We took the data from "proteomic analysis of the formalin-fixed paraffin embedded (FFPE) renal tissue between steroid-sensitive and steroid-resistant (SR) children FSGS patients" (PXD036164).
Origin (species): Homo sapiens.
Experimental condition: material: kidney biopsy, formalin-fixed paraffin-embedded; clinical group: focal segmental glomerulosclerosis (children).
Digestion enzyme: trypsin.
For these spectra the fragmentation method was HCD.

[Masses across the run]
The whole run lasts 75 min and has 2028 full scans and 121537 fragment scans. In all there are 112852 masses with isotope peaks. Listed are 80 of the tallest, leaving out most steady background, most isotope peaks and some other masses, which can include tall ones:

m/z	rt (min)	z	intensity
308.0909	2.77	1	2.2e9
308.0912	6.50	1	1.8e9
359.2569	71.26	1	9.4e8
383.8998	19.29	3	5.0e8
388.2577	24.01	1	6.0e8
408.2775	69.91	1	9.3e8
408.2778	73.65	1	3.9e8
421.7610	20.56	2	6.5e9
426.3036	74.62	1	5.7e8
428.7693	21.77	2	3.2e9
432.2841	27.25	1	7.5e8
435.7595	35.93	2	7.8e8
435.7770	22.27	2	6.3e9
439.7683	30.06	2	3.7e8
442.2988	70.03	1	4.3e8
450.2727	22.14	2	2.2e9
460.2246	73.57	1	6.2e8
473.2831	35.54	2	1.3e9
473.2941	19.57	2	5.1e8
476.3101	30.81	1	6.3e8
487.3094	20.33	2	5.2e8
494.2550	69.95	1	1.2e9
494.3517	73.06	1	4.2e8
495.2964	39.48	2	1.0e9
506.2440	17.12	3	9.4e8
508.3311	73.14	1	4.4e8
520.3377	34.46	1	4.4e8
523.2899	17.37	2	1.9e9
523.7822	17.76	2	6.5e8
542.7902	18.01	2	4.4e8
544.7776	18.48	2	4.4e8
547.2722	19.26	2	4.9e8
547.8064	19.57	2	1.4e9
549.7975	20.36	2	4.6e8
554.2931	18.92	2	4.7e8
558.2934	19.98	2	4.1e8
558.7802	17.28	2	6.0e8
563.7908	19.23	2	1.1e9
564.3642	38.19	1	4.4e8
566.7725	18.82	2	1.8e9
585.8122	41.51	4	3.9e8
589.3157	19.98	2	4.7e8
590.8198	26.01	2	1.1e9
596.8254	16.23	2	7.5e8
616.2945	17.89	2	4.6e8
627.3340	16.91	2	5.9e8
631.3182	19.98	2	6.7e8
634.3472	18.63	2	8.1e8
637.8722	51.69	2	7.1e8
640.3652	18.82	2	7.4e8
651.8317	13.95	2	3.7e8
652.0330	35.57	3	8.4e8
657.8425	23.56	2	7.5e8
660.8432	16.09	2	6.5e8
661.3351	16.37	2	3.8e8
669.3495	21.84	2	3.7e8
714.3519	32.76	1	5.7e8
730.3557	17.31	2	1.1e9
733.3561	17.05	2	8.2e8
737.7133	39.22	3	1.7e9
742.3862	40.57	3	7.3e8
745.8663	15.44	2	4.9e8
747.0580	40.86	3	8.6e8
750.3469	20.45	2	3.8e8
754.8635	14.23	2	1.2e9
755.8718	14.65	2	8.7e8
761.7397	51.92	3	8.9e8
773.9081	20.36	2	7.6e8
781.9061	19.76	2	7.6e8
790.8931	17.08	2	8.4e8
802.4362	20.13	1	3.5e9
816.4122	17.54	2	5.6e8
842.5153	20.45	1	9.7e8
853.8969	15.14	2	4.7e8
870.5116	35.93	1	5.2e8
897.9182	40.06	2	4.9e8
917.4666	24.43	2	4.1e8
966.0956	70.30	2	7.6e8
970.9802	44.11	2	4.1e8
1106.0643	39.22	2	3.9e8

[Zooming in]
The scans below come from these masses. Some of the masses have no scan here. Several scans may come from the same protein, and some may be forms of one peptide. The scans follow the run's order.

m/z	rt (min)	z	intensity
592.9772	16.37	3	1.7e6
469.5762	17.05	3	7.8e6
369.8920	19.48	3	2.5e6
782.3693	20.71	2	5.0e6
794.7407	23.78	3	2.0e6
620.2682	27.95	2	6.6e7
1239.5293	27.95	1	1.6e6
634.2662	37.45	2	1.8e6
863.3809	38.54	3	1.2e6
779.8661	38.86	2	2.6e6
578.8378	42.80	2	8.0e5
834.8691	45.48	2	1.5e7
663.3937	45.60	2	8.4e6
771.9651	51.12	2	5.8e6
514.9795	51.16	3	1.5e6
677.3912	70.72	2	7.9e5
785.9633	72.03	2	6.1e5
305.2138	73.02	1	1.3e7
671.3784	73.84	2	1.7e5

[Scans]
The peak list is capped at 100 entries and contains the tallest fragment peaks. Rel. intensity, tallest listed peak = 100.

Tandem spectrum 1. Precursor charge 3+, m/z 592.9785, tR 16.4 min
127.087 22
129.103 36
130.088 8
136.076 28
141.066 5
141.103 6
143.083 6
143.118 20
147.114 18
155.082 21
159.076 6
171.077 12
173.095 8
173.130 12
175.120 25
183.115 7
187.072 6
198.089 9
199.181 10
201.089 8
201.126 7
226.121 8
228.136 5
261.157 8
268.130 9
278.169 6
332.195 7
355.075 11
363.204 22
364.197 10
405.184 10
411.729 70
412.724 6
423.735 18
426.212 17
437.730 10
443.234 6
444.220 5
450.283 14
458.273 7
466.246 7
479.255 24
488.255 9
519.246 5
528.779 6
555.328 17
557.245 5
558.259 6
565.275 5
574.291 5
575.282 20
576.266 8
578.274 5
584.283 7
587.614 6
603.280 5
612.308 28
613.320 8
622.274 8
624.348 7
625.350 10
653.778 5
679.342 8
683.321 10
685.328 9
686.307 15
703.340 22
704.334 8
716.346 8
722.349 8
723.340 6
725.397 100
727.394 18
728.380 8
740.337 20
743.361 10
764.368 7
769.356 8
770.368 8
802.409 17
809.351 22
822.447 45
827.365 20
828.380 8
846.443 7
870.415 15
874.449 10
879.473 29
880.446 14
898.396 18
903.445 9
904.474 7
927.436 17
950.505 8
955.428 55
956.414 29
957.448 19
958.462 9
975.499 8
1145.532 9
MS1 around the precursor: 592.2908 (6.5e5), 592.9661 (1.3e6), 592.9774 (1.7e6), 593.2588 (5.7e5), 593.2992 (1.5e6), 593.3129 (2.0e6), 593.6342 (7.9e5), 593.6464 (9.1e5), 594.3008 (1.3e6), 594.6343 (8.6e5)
Fragment ions:
y1-H2O	129.103
immonium Y	136.076
b9-H2O++	479.255
y6	703.340
y5	575.282
b7	727.394
y1	147.114
y7	802.409
y6-NH3	686.307
b4	450.283
b8	874.449
b7++	364.197
b8++	437.730
y8	903.445
y6-H2O	685.328
b9++	488.255
b9-NH3	958.462
y2	261.157
y1-NH3	130.088
b9	975.499
y3	332.195
b10-H2O++	528.779
y5-NH3	558.259
y4-H2O	443.234
Top candidate: VK(me)AHYGGFTVQNEANK, 0.85

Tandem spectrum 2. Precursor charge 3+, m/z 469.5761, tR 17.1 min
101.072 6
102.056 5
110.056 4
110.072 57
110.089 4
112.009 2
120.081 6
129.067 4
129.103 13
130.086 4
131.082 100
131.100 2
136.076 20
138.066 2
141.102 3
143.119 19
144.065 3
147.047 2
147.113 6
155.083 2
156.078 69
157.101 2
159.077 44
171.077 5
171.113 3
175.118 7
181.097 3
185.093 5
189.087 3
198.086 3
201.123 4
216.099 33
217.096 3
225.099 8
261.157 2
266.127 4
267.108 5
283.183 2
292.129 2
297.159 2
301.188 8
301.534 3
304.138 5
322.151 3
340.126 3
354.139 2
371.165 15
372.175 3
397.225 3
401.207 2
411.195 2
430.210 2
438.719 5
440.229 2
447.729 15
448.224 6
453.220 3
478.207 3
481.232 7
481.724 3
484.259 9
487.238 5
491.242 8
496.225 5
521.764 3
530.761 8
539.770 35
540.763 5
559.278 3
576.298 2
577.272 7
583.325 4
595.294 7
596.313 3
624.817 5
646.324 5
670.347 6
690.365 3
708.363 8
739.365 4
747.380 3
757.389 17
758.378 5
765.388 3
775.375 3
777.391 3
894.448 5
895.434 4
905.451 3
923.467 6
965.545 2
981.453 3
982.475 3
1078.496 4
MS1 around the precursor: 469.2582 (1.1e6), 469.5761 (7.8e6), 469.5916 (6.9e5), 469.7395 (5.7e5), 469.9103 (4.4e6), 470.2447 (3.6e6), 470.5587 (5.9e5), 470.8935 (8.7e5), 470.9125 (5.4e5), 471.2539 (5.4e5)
Fragment ions:
a2	131.082
y1	156.078
immonium H	110.072
b2	159.077
y10++	539.770
b3	216.099
int GL-CO	143.119
y7	757.389
y3	371.165
y8++	447.729
y4	484.259
int SH	225.099
y10-H2O++	530.761
y9++	491.242
y6	670.347
immonium Q	101.072
b10	923.467
y8	894.448
y12++	624.817
y2-NH3	267.108
y8-H2O++	438.719
int PS	185.093
y7-H2O	739.365
y2-H2O	266.127
int AG	129.067
y5	583.325
int IS	201.123
b10-H2O	905.451
b3-H2O	198.086
int PSH	322.151
int GL	171.113
y11++	596.313
y3-NH3	354.139
y1-H2O	138.066
Top candidate: SAGLPSHSSVISQH, 0.99

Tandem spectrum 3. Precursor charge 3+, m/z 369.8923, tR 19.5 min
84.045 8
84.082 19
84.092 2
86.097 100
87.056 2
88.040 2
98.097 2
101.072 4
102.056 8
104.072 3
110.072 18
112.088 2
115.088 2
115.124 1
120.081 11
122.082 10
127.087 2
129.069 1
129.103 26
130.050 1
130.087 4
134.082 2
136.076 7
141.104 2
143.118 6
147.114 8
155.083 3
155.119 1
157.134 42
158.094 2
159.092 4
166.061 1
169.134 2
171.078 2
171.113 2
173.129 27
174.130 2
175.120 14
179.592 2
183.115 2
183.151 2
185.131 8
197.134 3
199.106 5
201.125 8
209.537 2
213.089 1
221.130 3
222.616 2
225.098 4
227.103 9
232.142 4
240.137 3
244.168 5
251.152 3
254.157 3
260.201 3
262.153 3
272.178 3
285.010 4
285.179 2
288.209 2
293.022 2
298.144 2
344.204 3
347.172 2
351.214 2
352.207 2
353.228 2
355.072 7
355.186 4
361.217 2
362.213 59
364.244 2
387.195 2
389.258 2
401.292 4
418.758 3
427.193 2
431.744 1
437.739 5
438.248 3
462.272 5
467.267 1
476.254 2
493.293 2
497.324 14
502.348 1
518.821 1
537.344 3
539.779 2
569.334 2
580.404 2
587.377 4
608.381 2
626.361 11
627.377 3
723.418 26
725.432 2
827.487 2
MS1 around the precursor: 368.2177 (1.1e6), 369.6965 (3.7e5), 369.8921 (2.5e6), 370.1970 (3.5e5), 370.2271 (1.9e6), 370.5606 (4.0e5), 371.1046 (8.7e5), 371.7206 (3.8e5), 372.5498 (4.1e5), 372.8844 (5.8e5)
Fragment ions:
immonium L/I	86.097
y6++	362.213
a2	157.134
int LS-CO	173.129
y6	723.418
immonium K-NH3	84.082
y4	497.324
y1	175.120
y5	626.361
int PE	227.103
immonium E-H2O	84.045
b2	185.131
int LS	201.125
immonium E	102.056
a3	244.168
y8++	462.272
y2	272.178
y7++	418.758
y3-NH3	352.207
b7-H2O++	361.217
y3-H2O	351.214
y1-NH3	158.094
int LS-H2O	183.115
immonium R-NH3	112.088
int LS-CO M+1	174.130
b9++	467.267
y9++	518.821
Top candidate: ALSLPEKPPR, 0.99

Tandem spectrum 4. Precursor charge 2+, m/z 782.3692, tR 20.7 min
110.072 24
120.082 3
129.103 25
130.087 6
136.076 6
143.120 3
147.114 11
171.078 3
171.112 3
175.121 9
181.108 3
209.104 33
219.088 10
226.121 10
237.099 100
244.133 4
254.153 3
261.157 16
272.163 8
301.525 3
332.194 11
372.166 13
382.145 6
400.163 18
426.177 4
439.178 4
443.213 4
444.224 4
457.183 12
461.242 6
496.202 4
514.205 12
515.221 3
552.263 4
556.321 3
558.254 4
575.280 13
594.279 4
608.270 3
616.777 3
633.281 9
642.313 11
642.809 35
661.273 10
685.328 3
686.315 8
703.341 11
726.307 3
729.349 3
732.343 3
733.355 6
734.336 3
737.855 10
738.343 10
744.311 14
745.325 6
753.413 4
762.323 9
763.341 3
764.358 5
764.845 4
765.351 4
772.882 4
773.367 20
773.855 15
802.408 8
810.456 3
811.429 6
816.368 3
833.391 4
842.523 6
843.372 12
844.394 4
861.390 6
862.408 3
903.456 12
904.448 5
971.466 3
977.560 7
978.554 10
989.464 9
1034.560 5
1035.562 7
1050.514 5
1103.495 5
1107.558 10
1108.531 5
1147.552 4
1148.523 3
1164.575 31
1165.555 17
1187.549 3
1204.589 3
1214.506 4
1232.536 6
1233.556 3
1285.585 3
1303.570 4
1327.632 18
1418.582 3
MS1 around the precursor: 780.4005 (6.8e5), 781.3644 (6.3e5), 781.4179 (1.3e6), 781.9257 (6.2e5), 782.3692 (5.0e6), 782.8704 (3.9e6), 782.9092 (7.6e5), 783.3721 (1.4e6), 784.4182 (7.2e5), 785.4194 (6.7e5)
Against scan 1, the neutral mass is about 213.19 Da lighter. Recurring here: scan 1's y1, y2, y3, y5, y6, y7 and y8. Moved by the same mass: that scan's b4 to 237.099 (b2 here), b7 to 514.205 (b5 here), b8 to 661.273 (b6 here), b9 to 762.323 (b7 here).
Fragment ions:
b2	237.099
a2	209.104
y11	1164.575
y1-H2O	129.103
immonium H	110.072
p-H2O++	773.367
y12	1327.632
b3	400.163
y2	261.157
p-NH3++	773.855
b7-H2O	744.311
a3	372.166
y5	575.280
b4	457.183
y8	903.456
b5	514.205
b8-H2O	843.372
y6	703.341
y1	147.114
y3	332.194
b2-H2O	219.088
y10	1107.558
b6	661.273
b9	989.464
b7	762.323
a6	633.281
y6-NH3	686.315
y7	802.408
b8	861.390
y1-NH3	130.087
immonium Y	136.076
y4	461.242
b11	1232.536
y9	1050.514
b10	1103.495
b4-H2O	439.178
y11-NH3	1147.552
y5-NH3	558.254
y2-NH3	244.133
b12	1303.570
b5-H2O	496.202
immonium F	120.082
b11++	616.777
y6-H2O	685.328
Top candidate: (fo)-AHYGGFTVQNEANK, 0.80

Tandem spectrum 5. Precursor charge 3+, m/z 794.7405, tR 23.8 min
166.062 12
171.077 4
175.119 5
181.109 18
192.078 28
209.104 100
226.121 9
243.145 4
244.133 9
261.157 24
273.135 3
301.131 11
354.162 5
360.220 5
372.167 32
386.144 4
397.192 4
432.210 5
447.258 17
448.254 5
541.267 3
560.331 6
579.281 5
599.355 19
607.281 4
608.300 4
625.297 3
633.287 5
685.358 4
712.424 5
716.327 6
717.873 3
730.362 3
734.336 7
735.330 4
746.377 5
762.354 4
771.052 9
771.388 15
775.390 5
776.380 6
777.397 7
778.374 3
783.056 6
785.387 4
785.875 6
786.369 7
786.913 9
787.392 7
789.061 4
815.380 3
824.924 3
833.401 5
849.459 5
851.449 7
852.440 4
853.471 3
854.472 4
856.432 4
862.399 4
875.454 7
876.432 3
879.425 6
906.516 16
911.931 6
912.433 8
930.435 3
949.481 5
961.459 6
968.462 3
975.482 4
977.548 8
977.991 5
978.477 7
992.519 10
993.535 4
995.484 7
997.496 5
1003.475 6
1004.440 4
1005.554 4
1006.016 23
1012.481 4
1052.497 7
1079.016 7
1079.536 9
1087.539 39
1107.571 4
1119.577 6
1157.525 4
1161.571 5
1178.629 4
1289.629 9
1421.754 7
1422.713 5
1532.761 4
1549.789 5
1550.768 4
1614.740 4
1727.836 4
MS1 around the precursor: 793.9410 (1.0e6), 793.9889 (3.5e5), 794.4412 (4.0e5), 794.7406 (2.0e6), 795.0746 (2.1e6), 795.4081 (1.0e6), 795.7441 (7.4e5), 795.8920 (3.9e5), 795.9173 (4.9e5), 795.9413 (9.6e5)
Fragment ions:
b2	209.104
y19++	1087.539
b3	372.167
y2	261.157
y18++	1006.016
a2	181.109
y4	447.258
y20+++ M+1	771.388
int HY	301.131
y2-NH3	244.133
y20+++	771.052
b16++ M+1	912.433
y12	1421.754
y15++	875.454
y7	851.449
b7	734.336
y19-NH3++	1079.016
b19-H2O++	1052.497
b9	961.459
y5	560.331
b18-NH3++	1003.475
b16++	911.931
b7-H2O	716.327
y3	360.220
b6	633.287
y13++	775.390
b8	833.401
y18-NH3++	997.496
y13	1549.789
b3-H2O	354.162
p-NH3+++	789.061
y13-NH3	1532.761
y2-H2O	243.145
y14++	824.924
b8-H2O	815.380
int HY-CO	273.135
b17++	968.462
Top candidate: AHYGGFTVQNEANK(me)YQISVNK, 0.70; or AHYGGFTVQNE(me)ANKYQISVNK, 0.20

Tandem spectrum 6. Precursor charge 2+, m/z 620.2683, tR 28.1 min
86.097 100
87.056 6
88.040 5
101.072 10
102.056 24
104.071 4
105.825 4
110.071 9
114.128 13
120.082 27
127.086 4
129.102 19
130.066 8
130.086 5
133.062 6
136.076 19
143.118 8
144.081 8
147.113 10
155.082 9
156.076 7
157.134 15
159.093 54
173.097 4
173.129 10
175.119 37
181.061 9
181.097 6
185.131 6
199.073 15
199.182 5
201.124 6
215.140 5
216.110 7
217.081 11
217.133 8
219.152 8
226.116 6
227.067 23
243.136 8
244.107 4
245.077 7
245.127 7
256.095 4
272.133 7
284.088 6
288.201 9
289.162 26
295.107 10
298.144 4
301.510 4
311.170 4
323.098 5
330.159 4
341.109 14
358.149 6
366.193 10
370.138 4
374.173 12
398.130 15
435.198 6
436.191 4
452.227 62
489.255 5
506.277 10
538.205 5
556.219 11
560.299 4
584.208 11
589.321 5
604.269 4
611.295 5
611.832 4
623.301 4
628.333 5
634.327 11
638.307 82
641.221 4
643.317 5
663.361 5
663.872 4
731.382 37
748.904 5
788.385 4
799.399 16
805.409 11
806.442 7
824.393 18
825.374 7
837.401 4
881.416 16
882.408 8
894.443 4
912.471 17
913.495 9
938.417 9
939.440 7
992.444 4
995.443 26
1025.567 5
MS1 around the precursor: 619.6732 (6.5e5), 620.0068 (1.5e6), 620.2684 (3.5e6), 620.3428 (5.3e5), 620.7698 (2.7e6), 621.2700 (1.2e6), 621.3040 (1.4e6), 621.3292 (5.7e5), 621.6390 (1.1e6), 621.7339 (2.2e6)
Fragment ions:
y4	638.307
y3	452.227
immonium W	159.093
y1	175.119
y8	995.443
y2	289.162
a1	102.056
b2-H2O	227.067
immonium Y	136.076
y5	824.393
y6	881.416
b5-H2O	398.130
b4-H2O	341.109
b6-H2O	584.208
a2	217.081
y7	938.417
b2	245.077
y2-NH3	272.133
y3-NH3	435.198
immonium N	87.056
b3-H2O	284.088
int GGGW	358.149
immonium D	88.040
int GW	244.107
Top candidate: EDGGGWWYNR, 0.99

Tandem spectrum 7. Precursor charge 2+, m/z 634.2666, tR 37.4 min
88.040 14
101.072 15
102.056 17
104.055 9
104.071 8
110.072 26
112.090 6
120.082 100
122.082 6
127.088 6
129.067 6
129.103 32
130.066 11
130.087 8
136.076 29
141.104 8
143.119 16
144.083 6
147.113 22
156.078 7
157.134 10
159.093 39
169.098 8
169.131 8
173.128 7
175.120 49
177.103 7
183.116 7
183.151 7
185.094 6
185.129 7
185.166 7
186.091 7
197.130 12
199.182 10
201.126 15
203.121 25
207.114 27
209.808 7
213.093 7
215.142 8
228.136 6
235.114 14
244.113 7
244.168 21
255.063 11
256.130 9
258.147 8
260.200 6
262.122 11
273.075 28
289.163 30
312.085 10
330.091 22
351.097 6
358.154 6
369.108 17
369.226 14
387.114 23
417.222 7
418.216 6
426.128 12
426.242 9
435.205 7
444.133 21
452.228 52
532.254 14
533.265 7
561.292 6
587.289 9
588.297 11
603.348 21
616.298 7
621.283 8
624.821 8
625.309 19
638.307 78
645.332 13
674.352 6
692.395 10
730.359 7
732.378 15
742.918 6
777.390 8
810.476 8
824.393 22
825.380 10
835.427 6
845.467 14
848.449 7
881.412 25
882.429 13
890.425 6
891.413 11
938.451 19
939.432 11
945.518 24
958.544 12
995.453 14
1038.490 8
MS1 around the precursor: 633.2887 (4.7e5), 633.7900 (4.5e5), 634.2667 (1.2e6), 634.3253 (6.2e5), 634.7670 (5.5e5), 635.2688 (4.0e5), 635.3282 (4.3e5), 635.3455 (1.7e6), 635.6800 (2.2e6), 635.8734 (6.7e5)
Compared with scan 6, the neutral mass is about 28.00 Da heavier. Recurring here: that scan's y1, y2, y3, y4, y5, y6 and y8. Moved by the same mass: scan 6's b2 to 273.075.
Fragment ions:
y4	638.307
y3	452.228
y1	175.120
immonium W	159.093
y2	289.163
immonium Y	136.076
b2	273.075
y6	881.412
b4	387.114
b3	330.091
y5	824.393
b5	444.133
immonium E	102.056
b4-H2O	369.108
immonium D	88.040
y8	995.453
b5-H2O	426.128
b2-H2O	255.063
b3-H2O	312.085
y4-NH3	621.283
y3-NH3	435.205
int GGGW	358.154
Top candidate: (fo)-EDGGGWWYNR, 0.85

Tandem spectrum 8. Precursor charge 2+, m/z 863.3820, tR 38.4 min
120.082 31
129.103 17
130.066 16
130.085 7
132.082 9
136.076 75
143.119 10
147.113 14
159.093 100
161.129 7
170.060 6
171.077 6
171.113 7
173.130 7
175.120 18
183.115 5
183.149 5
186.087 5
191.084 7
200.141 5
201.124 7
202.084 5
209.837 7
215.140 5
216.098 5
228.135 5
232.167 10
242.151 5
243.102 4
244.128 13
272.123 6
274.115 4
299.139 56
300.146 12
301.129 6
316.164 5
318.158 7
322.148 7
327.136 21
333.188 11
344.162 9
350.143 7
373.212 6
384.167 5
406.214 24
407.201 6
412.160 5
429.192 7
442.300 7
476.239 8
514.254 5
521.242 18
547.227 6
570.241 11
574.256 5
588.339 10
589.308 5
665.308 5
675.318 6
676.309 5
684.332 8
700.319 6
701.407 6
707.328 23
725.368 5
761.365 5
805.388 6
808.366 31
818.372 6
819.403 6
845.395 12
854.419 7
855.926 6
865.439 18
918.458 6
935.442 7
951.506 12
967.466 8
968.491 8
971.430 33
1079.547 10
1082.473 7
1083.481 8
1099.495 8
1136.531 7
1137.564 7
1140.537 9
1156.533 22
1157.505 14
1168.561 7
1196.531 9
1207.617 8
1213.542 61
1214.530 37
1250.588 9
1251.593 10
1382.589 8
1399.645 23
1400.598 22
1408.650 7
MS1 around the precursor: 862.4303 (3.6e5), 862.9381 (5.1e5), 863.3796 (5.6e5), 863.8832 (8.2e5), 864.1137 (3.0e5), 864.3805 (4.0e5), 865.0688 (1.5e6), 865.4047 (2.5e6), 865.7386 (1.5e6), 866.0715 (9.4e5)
Fragment ions:
immonium W	159.093
immonium Y	136.076
y10	1213.542
a2	299.139
y7	971.430
y6	808.366
y3	406.214
y11	1399.645
y5	707.328
y9	1156.533
b2	327.136
y4	521.242
y1-H2O	129.103
y1	147.113
b4	570.241
y10-NH3	1196.531
y8-NH3 M+1	1083.481
y11-NH3	1382.589
y8	1099.495
y8-NH3	1082.473
y2-NH3	201.124
y1-NH3	130.085
int WGGQ	429.192
y11++	700.319
int WGG	301.129
y2-H2O	200.141
int GQ	186.087
Top candidate: YYWGGQYTWDM(cam)AK, 0.70

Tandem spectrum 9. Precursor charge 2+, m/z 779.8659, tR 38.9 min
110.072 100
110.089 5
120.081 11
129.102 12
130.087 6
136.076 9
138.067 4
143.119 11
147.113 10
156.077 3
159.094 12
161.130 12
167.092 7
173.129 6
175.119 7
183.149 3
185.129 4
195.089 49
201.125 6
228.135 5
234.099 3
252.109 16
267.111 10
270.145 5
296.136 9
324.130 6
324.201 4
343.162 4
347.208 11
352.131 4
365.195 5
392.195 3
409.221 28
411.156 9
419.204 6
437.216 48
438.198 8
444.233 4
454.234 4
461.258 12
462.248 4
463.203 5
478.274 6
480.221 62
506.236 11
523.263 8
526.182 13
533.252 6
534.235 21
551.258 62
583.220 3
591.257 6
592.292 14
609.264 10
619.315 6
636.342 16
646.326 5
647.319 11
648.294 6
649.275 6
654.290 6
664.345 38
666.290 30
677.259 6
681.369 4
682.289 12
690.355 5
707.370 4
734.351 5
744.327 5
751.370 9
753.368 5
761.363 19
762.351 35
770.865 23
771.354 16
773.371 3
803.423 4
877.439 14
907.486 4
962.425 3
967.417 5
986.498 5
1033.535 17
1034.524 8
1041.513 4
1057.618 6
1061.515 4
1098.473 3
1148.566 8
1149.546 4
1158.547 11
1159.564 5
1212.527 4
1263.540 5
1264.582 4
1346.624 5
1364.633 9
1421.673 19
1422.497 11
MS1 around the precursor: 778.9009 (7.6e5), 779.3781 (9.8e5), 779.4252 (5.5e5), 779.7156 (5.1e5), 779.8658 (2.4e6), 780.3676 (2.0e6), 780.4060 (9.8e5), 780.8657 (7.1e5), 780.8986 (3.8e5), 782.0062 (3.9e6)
Fragment ions: none
Top candidate: no confident match

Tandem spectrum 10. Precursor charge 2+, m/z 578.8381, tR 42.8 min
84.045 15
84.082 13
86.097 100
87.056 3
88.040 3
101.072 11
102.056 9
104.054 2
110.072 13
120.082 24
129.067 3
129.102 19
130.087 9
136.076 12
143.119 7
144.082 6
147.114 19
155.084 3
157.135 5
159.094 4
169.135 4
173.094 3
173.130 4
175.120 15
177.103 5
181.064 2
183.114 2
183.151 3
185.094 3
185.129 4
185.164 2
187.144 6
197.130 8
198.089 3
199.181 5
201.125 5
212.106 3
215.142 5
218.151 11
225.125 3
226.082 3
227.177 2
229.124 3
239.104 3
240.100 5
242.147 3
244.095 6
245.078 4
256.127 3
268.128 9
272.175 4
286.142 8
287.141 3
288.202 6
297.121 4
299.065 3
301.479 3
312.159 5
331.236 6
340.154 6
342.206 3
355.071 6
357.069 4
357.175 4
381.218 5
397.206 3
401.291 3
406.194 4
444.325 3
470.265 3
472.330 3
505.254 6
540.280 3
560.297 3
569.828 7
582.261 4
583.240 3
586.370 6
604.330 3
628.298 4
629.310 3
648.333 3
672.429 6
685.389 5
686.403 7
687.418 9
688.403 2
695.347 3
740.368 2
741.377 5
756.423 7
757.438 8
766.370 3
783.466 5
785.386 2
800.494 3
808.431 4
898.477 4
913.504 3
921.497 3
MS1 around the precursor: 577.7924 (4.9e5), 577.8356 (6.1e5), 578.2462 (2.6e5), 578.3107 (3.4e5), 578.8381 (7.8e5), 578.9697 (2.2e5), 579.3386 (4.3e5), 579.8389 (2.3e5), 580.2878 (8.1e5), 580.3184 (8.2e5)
Fragment ions:
immonium L/I	86.097
y1-H2O	129.102
y1	147.114
immonium Q-NH3	84.045
immonium K-NH3	84.082
y2	218.151
a1	101.072
y1-NH3	130.087
p-H2O++	569.828
y3	331.236
y6	672.429
b2	244.095
b3-NH3	340.154
y7-NH3	783.466
y2-NH3	201.125
b7-H2O	808.431
b5-H2O	582.261
b3	357.175
y4	444.325
int LQDL	470.265
b5-NH3	583.240
b6-H2O	695.347
int DLL	342.206
b2-H2O	226.082
b8-H2O	921.497
immonium D	88.040
y7	800.494
Top candidate: QDLQDLLIAK, 0.99

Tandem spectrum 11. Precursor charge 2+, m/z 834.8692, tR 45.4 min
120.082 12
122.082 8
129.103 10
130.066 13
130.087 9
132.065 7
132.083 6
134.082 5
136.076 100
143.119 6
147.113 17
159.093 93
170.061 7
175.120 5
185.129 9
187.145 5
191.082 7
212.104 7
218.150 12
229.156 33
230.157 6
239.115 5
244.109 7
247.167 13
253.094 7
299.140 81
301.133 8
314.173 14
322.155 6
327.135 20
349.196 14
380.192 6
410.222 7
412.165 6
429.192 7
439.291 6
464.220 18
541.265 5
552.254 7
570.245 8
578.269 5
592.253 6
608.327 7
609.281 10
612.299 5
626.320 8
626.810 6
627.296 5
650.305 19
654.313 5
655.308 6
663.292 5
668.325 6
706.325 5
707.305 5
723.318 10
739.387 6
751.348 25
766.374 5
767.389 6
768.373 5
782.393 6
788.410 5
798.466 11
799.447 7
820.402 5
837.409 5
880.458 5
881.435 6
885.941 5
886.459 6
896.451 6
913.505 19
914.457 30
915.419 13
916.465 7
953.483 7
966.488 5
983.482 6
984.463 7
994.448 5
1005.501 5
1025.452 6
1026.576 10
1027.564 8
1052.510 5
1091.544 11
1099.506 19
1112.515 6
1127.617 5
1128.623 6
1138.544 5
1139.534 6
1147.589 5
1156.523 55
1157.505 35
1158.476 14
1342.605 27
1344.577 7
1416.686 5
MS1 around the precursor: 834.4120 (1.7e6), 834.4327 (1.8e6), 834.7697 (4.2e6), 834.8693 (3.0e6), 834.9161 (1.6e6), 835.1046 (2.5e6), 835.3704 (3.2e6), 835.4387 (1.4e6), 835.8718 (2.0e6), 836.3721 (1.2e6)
Fragment ions:
immonium Y	136.076
immonium W	159.093
a2	299.140
y10	1156.523
y11	1342.605
y6	751.348
b2	327.135
y9	1099.506
y5	650.305
y4	464.220
y1	147.113
y3	349.196
y2	218.150
y1-H2O	129.103
y1-NH3	130.087
b4	570.245
int WGG	301.133
int WG	244.109
int WGGQ	429.192
y8-NH3	1025.452
y11-NH3++	663.292
Top candidate: YYWGGQYTWDMAK, 0.99

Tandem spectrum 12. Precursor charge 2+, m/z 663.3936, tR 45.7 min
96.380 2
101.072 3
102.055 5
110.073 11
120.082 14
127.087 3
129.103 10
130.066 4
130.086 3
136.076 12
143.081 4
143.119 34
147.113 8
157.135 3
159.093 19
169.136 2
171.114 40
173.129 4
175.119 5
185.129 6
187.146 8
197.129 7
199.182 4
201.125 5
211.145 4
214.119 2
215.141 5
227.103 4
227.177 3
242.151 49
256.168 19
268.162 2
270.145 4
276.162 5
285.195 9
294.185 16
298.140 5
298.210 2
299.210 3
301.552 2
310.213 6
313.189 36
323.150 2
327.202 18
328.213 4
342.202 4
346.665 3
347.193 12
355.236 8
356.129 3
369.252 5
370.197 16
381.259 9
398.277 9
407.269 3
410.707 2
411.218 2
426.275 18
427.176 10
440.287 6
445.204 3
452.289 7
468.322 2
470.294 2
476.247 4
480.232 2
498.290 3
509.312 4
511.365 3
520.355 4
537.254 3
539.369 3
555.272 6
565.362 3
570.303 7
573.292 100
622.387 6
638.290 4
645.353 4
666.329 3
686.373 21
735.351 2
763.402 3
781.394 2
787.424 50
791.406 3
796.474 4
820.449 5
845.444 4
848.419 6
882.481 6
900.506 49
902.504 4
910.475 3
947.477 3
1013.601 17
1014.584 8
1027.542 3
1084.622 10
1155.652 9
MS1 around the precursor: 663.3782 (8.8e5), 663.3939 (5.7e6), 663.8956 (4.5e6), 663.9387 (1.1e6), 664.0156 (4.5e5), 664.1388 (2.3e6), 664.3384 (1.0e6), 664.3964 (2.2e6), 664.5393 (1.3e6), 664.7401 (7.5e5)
Fragment ions:
y5	573.292
y7	787.424
y8	900.506
b3	242.151
b2	171.114
b4	313.189
a2	143.119
y6	686.373
int AAL	256.168
b5	426.275
y9	1013.601
y3	347.193
y10	1084.622
y1-H2O	129.103
a4	285.195
y11	1155.652
a5	398.277
int LT-CO	187.146
y1	147.113
int VAAL	355.236
int LT-H2O	197.129
int AL	185.129
y5-H2O	555.272
b7-H2O	622.387
y2	276.162
int PEA	298.140
int LT	215.141
immonium E	102.055
int AALL	369.252
int PE	227.103
int LL-CO	199.182
int IP	211.145
int AA	143.081
y9-H2O++	498.290
int LL	227.177
y1-NH3	130.086
int AL-CO	157.135
Top candidate: AVAALLTIPEAEK, 0.99

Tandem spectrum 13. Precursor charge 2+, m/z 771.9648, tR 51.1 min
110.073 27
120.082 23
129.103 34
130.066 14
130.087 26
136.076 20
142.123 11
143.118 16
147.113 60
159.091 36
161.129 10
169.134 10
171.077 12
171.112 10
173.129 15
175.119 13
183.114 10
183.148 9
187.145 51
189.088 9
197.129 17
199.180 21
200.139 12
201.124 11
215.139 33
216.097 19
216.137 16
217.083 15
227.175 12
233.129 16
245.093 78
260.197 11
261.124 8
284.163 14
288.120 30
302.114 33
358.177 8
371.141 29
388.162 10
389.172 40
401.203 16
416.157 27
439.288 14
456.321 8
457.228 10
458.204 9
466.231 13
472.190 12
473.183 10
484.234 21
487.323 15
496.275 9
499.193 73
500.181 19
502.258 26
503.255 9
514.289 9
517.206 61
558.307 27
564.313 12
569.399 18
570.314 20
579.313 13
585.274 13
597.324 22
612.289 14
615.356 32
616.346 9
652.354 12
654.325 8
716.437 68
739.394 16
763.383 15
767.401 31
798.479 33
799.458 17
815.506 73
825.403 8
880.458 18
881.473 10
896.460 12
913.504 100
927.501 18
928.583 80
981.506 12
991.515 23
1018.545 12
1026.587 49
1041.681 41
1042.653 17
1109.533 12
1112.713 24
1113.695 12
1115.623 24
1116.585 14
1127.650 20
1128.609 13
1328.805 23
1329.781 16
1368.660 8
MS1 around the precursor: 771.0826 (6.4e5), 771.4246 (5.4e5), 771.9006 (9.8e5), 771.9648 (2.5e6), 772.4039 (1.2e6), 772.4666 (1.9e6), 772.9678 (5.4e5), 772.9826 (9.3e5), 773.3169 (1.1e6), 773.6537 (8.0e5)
Fragment ions:
y8	928.583
y7	815.506
y6	716.437
y1	147.113
a2	187.145
y9	1041.681
int TSEA	389.172
y1-H2O	129.103
y7-NH3	798.479
b2	215.139
int SEA	288.120
y1-NH3	130.087
b5	502.258
y10	1112.713
y12	1328.805
b6-H2O	597.324
b5-H2O	484.234
b2-H2O	197.129
int SEAL	401.203
y4	487.323
b3-H2O	284.163
int TQQ	358.177
Top candidate: ITSEALLVTQQLVK, 0.99

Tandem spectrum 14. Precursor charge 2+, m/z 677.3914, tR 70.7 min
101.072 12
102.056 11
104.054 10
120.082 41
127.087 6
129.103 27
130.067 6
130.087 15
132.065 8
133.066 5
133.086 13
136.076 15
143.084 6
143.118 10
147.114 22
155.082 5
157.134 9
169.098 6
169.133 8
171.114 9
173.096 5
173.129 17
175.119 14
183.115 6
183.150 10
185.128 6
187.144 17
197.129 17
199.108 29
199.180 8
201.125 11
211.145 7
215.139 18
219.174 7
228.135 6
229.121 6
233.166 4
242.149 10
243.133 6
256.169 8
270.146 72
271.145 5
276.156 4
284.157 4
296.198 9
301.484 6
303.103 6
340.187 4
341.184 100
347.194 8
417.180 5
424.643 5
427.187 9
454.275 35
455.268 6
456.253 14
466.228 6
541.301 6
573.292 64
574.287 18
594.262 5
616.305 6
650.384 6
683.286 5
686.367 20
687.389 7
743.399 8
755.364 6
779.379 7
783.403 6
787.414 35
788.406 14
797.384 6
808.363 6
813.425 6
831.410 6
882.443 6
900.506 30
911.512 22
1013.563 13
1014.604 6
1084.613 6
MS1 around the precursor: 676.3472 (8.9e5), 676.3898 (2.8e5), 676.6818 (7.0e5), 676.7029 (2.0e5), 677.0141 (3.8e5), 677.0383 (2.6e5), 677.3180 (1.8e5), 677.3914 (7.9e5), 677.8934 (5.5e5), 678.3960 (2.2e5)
Compared with scan 12, the neutral mass is about 28.00 Da heavier. The peaks in common include scan 12's y1, y2, y3, y5, y6, y7, y8 and y10. Shifted by that mass: scan 12's b2 to 199.108, b3 to 270.146, b4 to 341.184, b5 to 454.275.
Fragment ions:
b4	341.184
b3	270.146
y5	573.292
y7	787.414
b5	454.275
y8	900.506
b2	199.108
y1-H2O	129.103
y1	147.114
y6	686.367
int LT	215.139
int LT-H2O	197.129
int LT-CO	187.144
y1-NH3	130.087
immonium E	102.056
int IP-CO	183.150
a3	242.149
int AL-CO	157.134
int PEAE	427.187
a2	171.114
y3	347.194
int IP	211.145
y10	1084.613
b7-H2O	650.384
int AL	185.128
y2	276.156
int IPE	340.187
Top candidate: (fo)-AVAALLTIPEAEK, 0.90

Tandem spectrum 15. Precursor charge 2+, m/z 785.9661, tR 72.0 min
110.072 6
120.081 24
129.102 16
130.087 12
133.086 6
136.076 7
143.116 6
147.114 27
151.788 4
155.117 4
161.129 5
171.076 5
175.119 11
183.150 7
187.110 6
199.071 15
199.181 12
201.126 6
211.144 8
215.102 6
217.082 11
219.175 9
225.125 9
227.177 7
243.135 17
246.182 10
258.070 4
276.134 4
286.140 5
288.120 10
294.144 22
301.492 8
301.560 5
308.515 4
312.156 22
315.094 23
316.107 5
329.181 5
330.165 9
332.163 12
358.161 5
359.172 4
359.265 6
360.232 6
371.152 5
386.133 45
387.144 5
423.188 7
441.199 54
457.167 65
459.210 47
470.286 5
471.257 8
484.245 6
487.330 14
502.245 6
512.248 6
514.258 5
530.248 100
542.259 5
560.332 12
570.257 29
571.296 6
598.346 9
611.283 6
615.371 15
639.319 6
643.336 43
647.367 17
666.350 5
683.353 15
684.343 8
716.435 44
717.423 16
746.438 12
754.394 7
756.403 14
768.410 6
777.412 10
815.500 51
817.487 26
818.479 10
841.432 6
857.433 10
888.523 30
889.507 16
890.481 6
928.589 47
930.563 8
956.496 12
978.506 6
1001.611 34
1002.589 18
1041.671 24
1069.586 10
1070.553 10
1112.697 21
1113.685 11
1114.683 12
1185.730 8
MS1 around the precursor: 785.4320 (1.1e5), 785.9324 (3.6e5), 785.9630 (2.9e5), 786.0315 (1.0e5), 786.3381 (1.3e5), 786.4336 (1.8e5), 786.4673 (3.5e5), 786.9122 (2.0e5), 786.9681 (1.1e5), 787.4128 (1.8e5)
Compared with scan 13, this peptide measures about 28.00 Da heavier. Recurring here: scan 13's y1, y4, y6, y7, y8, y9 and y10. Moved by the same mass: scan 13's b2 to 243.135, b5 to 530.248.
Fragment ions:
b5	530.248
b4-H2O	441.199
y7	815.500
y8	928.589
b4	459.210
y6	716.435
b6	643.336
y1	147.114
y9	1041.671
b3-H2O	312.156
y10	1112.697
b2	243.135
y1-H2O	129.102
int SE-H2O	199.071
y5	615.371
b7	756.403
y4	487.330
int LL-CO	199.181
y1-NH3	130.087
int SE	217.082
int SEA	288.120
y2	246.182
b2-H2O	225.125
b3	330.165
y5-NH3	598.346
int TQQL	471.257
int LL	227.177
y3	359.265
int VT	201.126
int VTQ	329.181
Top candidate: (fo)-ITSEALLVTQQLVK, 0.90

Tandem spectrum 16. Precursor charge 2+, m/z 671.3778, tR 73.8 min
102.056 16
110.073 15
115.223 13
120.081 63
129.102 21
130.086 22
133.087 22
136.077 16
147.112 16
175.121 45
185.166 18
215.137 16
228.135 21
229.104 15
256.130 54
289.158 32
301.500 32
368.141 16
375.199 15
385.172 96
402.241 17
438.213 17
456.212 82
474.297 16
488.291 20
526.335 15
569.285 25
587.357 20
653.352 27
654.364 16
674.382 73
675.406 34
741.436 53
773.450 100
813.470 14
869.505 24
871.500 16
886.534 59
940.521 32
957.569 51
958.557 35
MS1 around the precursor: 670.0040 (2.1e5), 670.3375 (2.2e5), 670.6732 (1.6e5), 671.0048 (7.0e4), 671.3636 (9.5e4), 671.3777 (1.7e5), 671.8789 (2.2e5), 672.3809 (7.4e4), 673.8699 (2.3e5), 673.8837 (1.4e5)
Fragment ions:
y7	773.450
b3	385.172
b4	456.212
y6	674.382
y8	886.534
b2	256.130
y9	957.569
y1	175.121
b5	569.285
y8-NH3	869.505
a2	228.135
y5	587.357
y4	488.291
b3-NH3	368.141
immonium E	102.056
y3	375.199
Top candidate: (fo)-NLEAIVSVIAER, 0.90

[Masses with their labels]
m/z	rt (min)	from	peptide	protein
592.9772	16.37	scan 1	VK(me)AHYGGFTVQNEANK	FGB
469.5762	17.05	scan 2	SAGLPSHSSVISQH	KGD4
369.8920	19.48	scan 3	ALSLPEKPPR	KBTBD11
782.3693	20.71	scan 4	(fo)-AHYGGFTVQNEANK (uncertain)	FGB, if the peptide is right
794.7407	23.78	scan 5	AHYGGFTVQNEANK(me)YQISVNK (site uncertain)	FGB
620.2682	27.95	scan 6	EDGGGWWYNR	FGB
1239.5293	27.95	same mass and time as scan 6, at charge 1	EDGGGWWYNR	FGB
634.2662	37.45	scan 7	(fo)-EDGGGWWYNR	FGB
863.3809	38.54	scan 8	YYWGGQYTWDM(cam)AK (uncertain)	FGB, if the peptide is right
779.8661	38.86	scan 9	unlabelled	-
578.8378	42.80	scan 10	QDLQDLLIAK	CGNL1
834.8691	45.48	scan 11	YYWGGQYTWDMAK	FGB
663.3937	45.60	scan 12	AVAALLTIPEAEK	CAND1
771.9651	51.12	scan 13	ITSEALLVTQQLVK	CAND1
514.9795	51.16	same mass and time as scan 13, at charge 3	ITSEALLVTQQLVK	CAND1
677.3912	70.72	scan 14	(fo)-AVAALLTIPEAEK	CAND1
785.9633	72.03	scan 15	(fo)-ITSEALLVTQQLVK	CAND1
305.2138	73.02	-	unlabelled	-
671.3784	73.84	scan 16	(fo)-NLEAIVSVIAER	ALOX5

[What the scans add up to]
- Scans 1, 5, 6, 7 and 11: 4 peptides of Fibrinogen beta chain (FGB, P02675). These scans cover residues 352-374, 427-436 and 446-458 of its 491 residues. Scans 4 and 8 may belong here too.
- Scans 12, 13, 14 and 15: 2 peptides of Cullin-associated NEDD8-dissociated protein 1 (CAND1, Q86VP6). These scans cover residues 535-548 and 1179-1191 of its 1230 residues.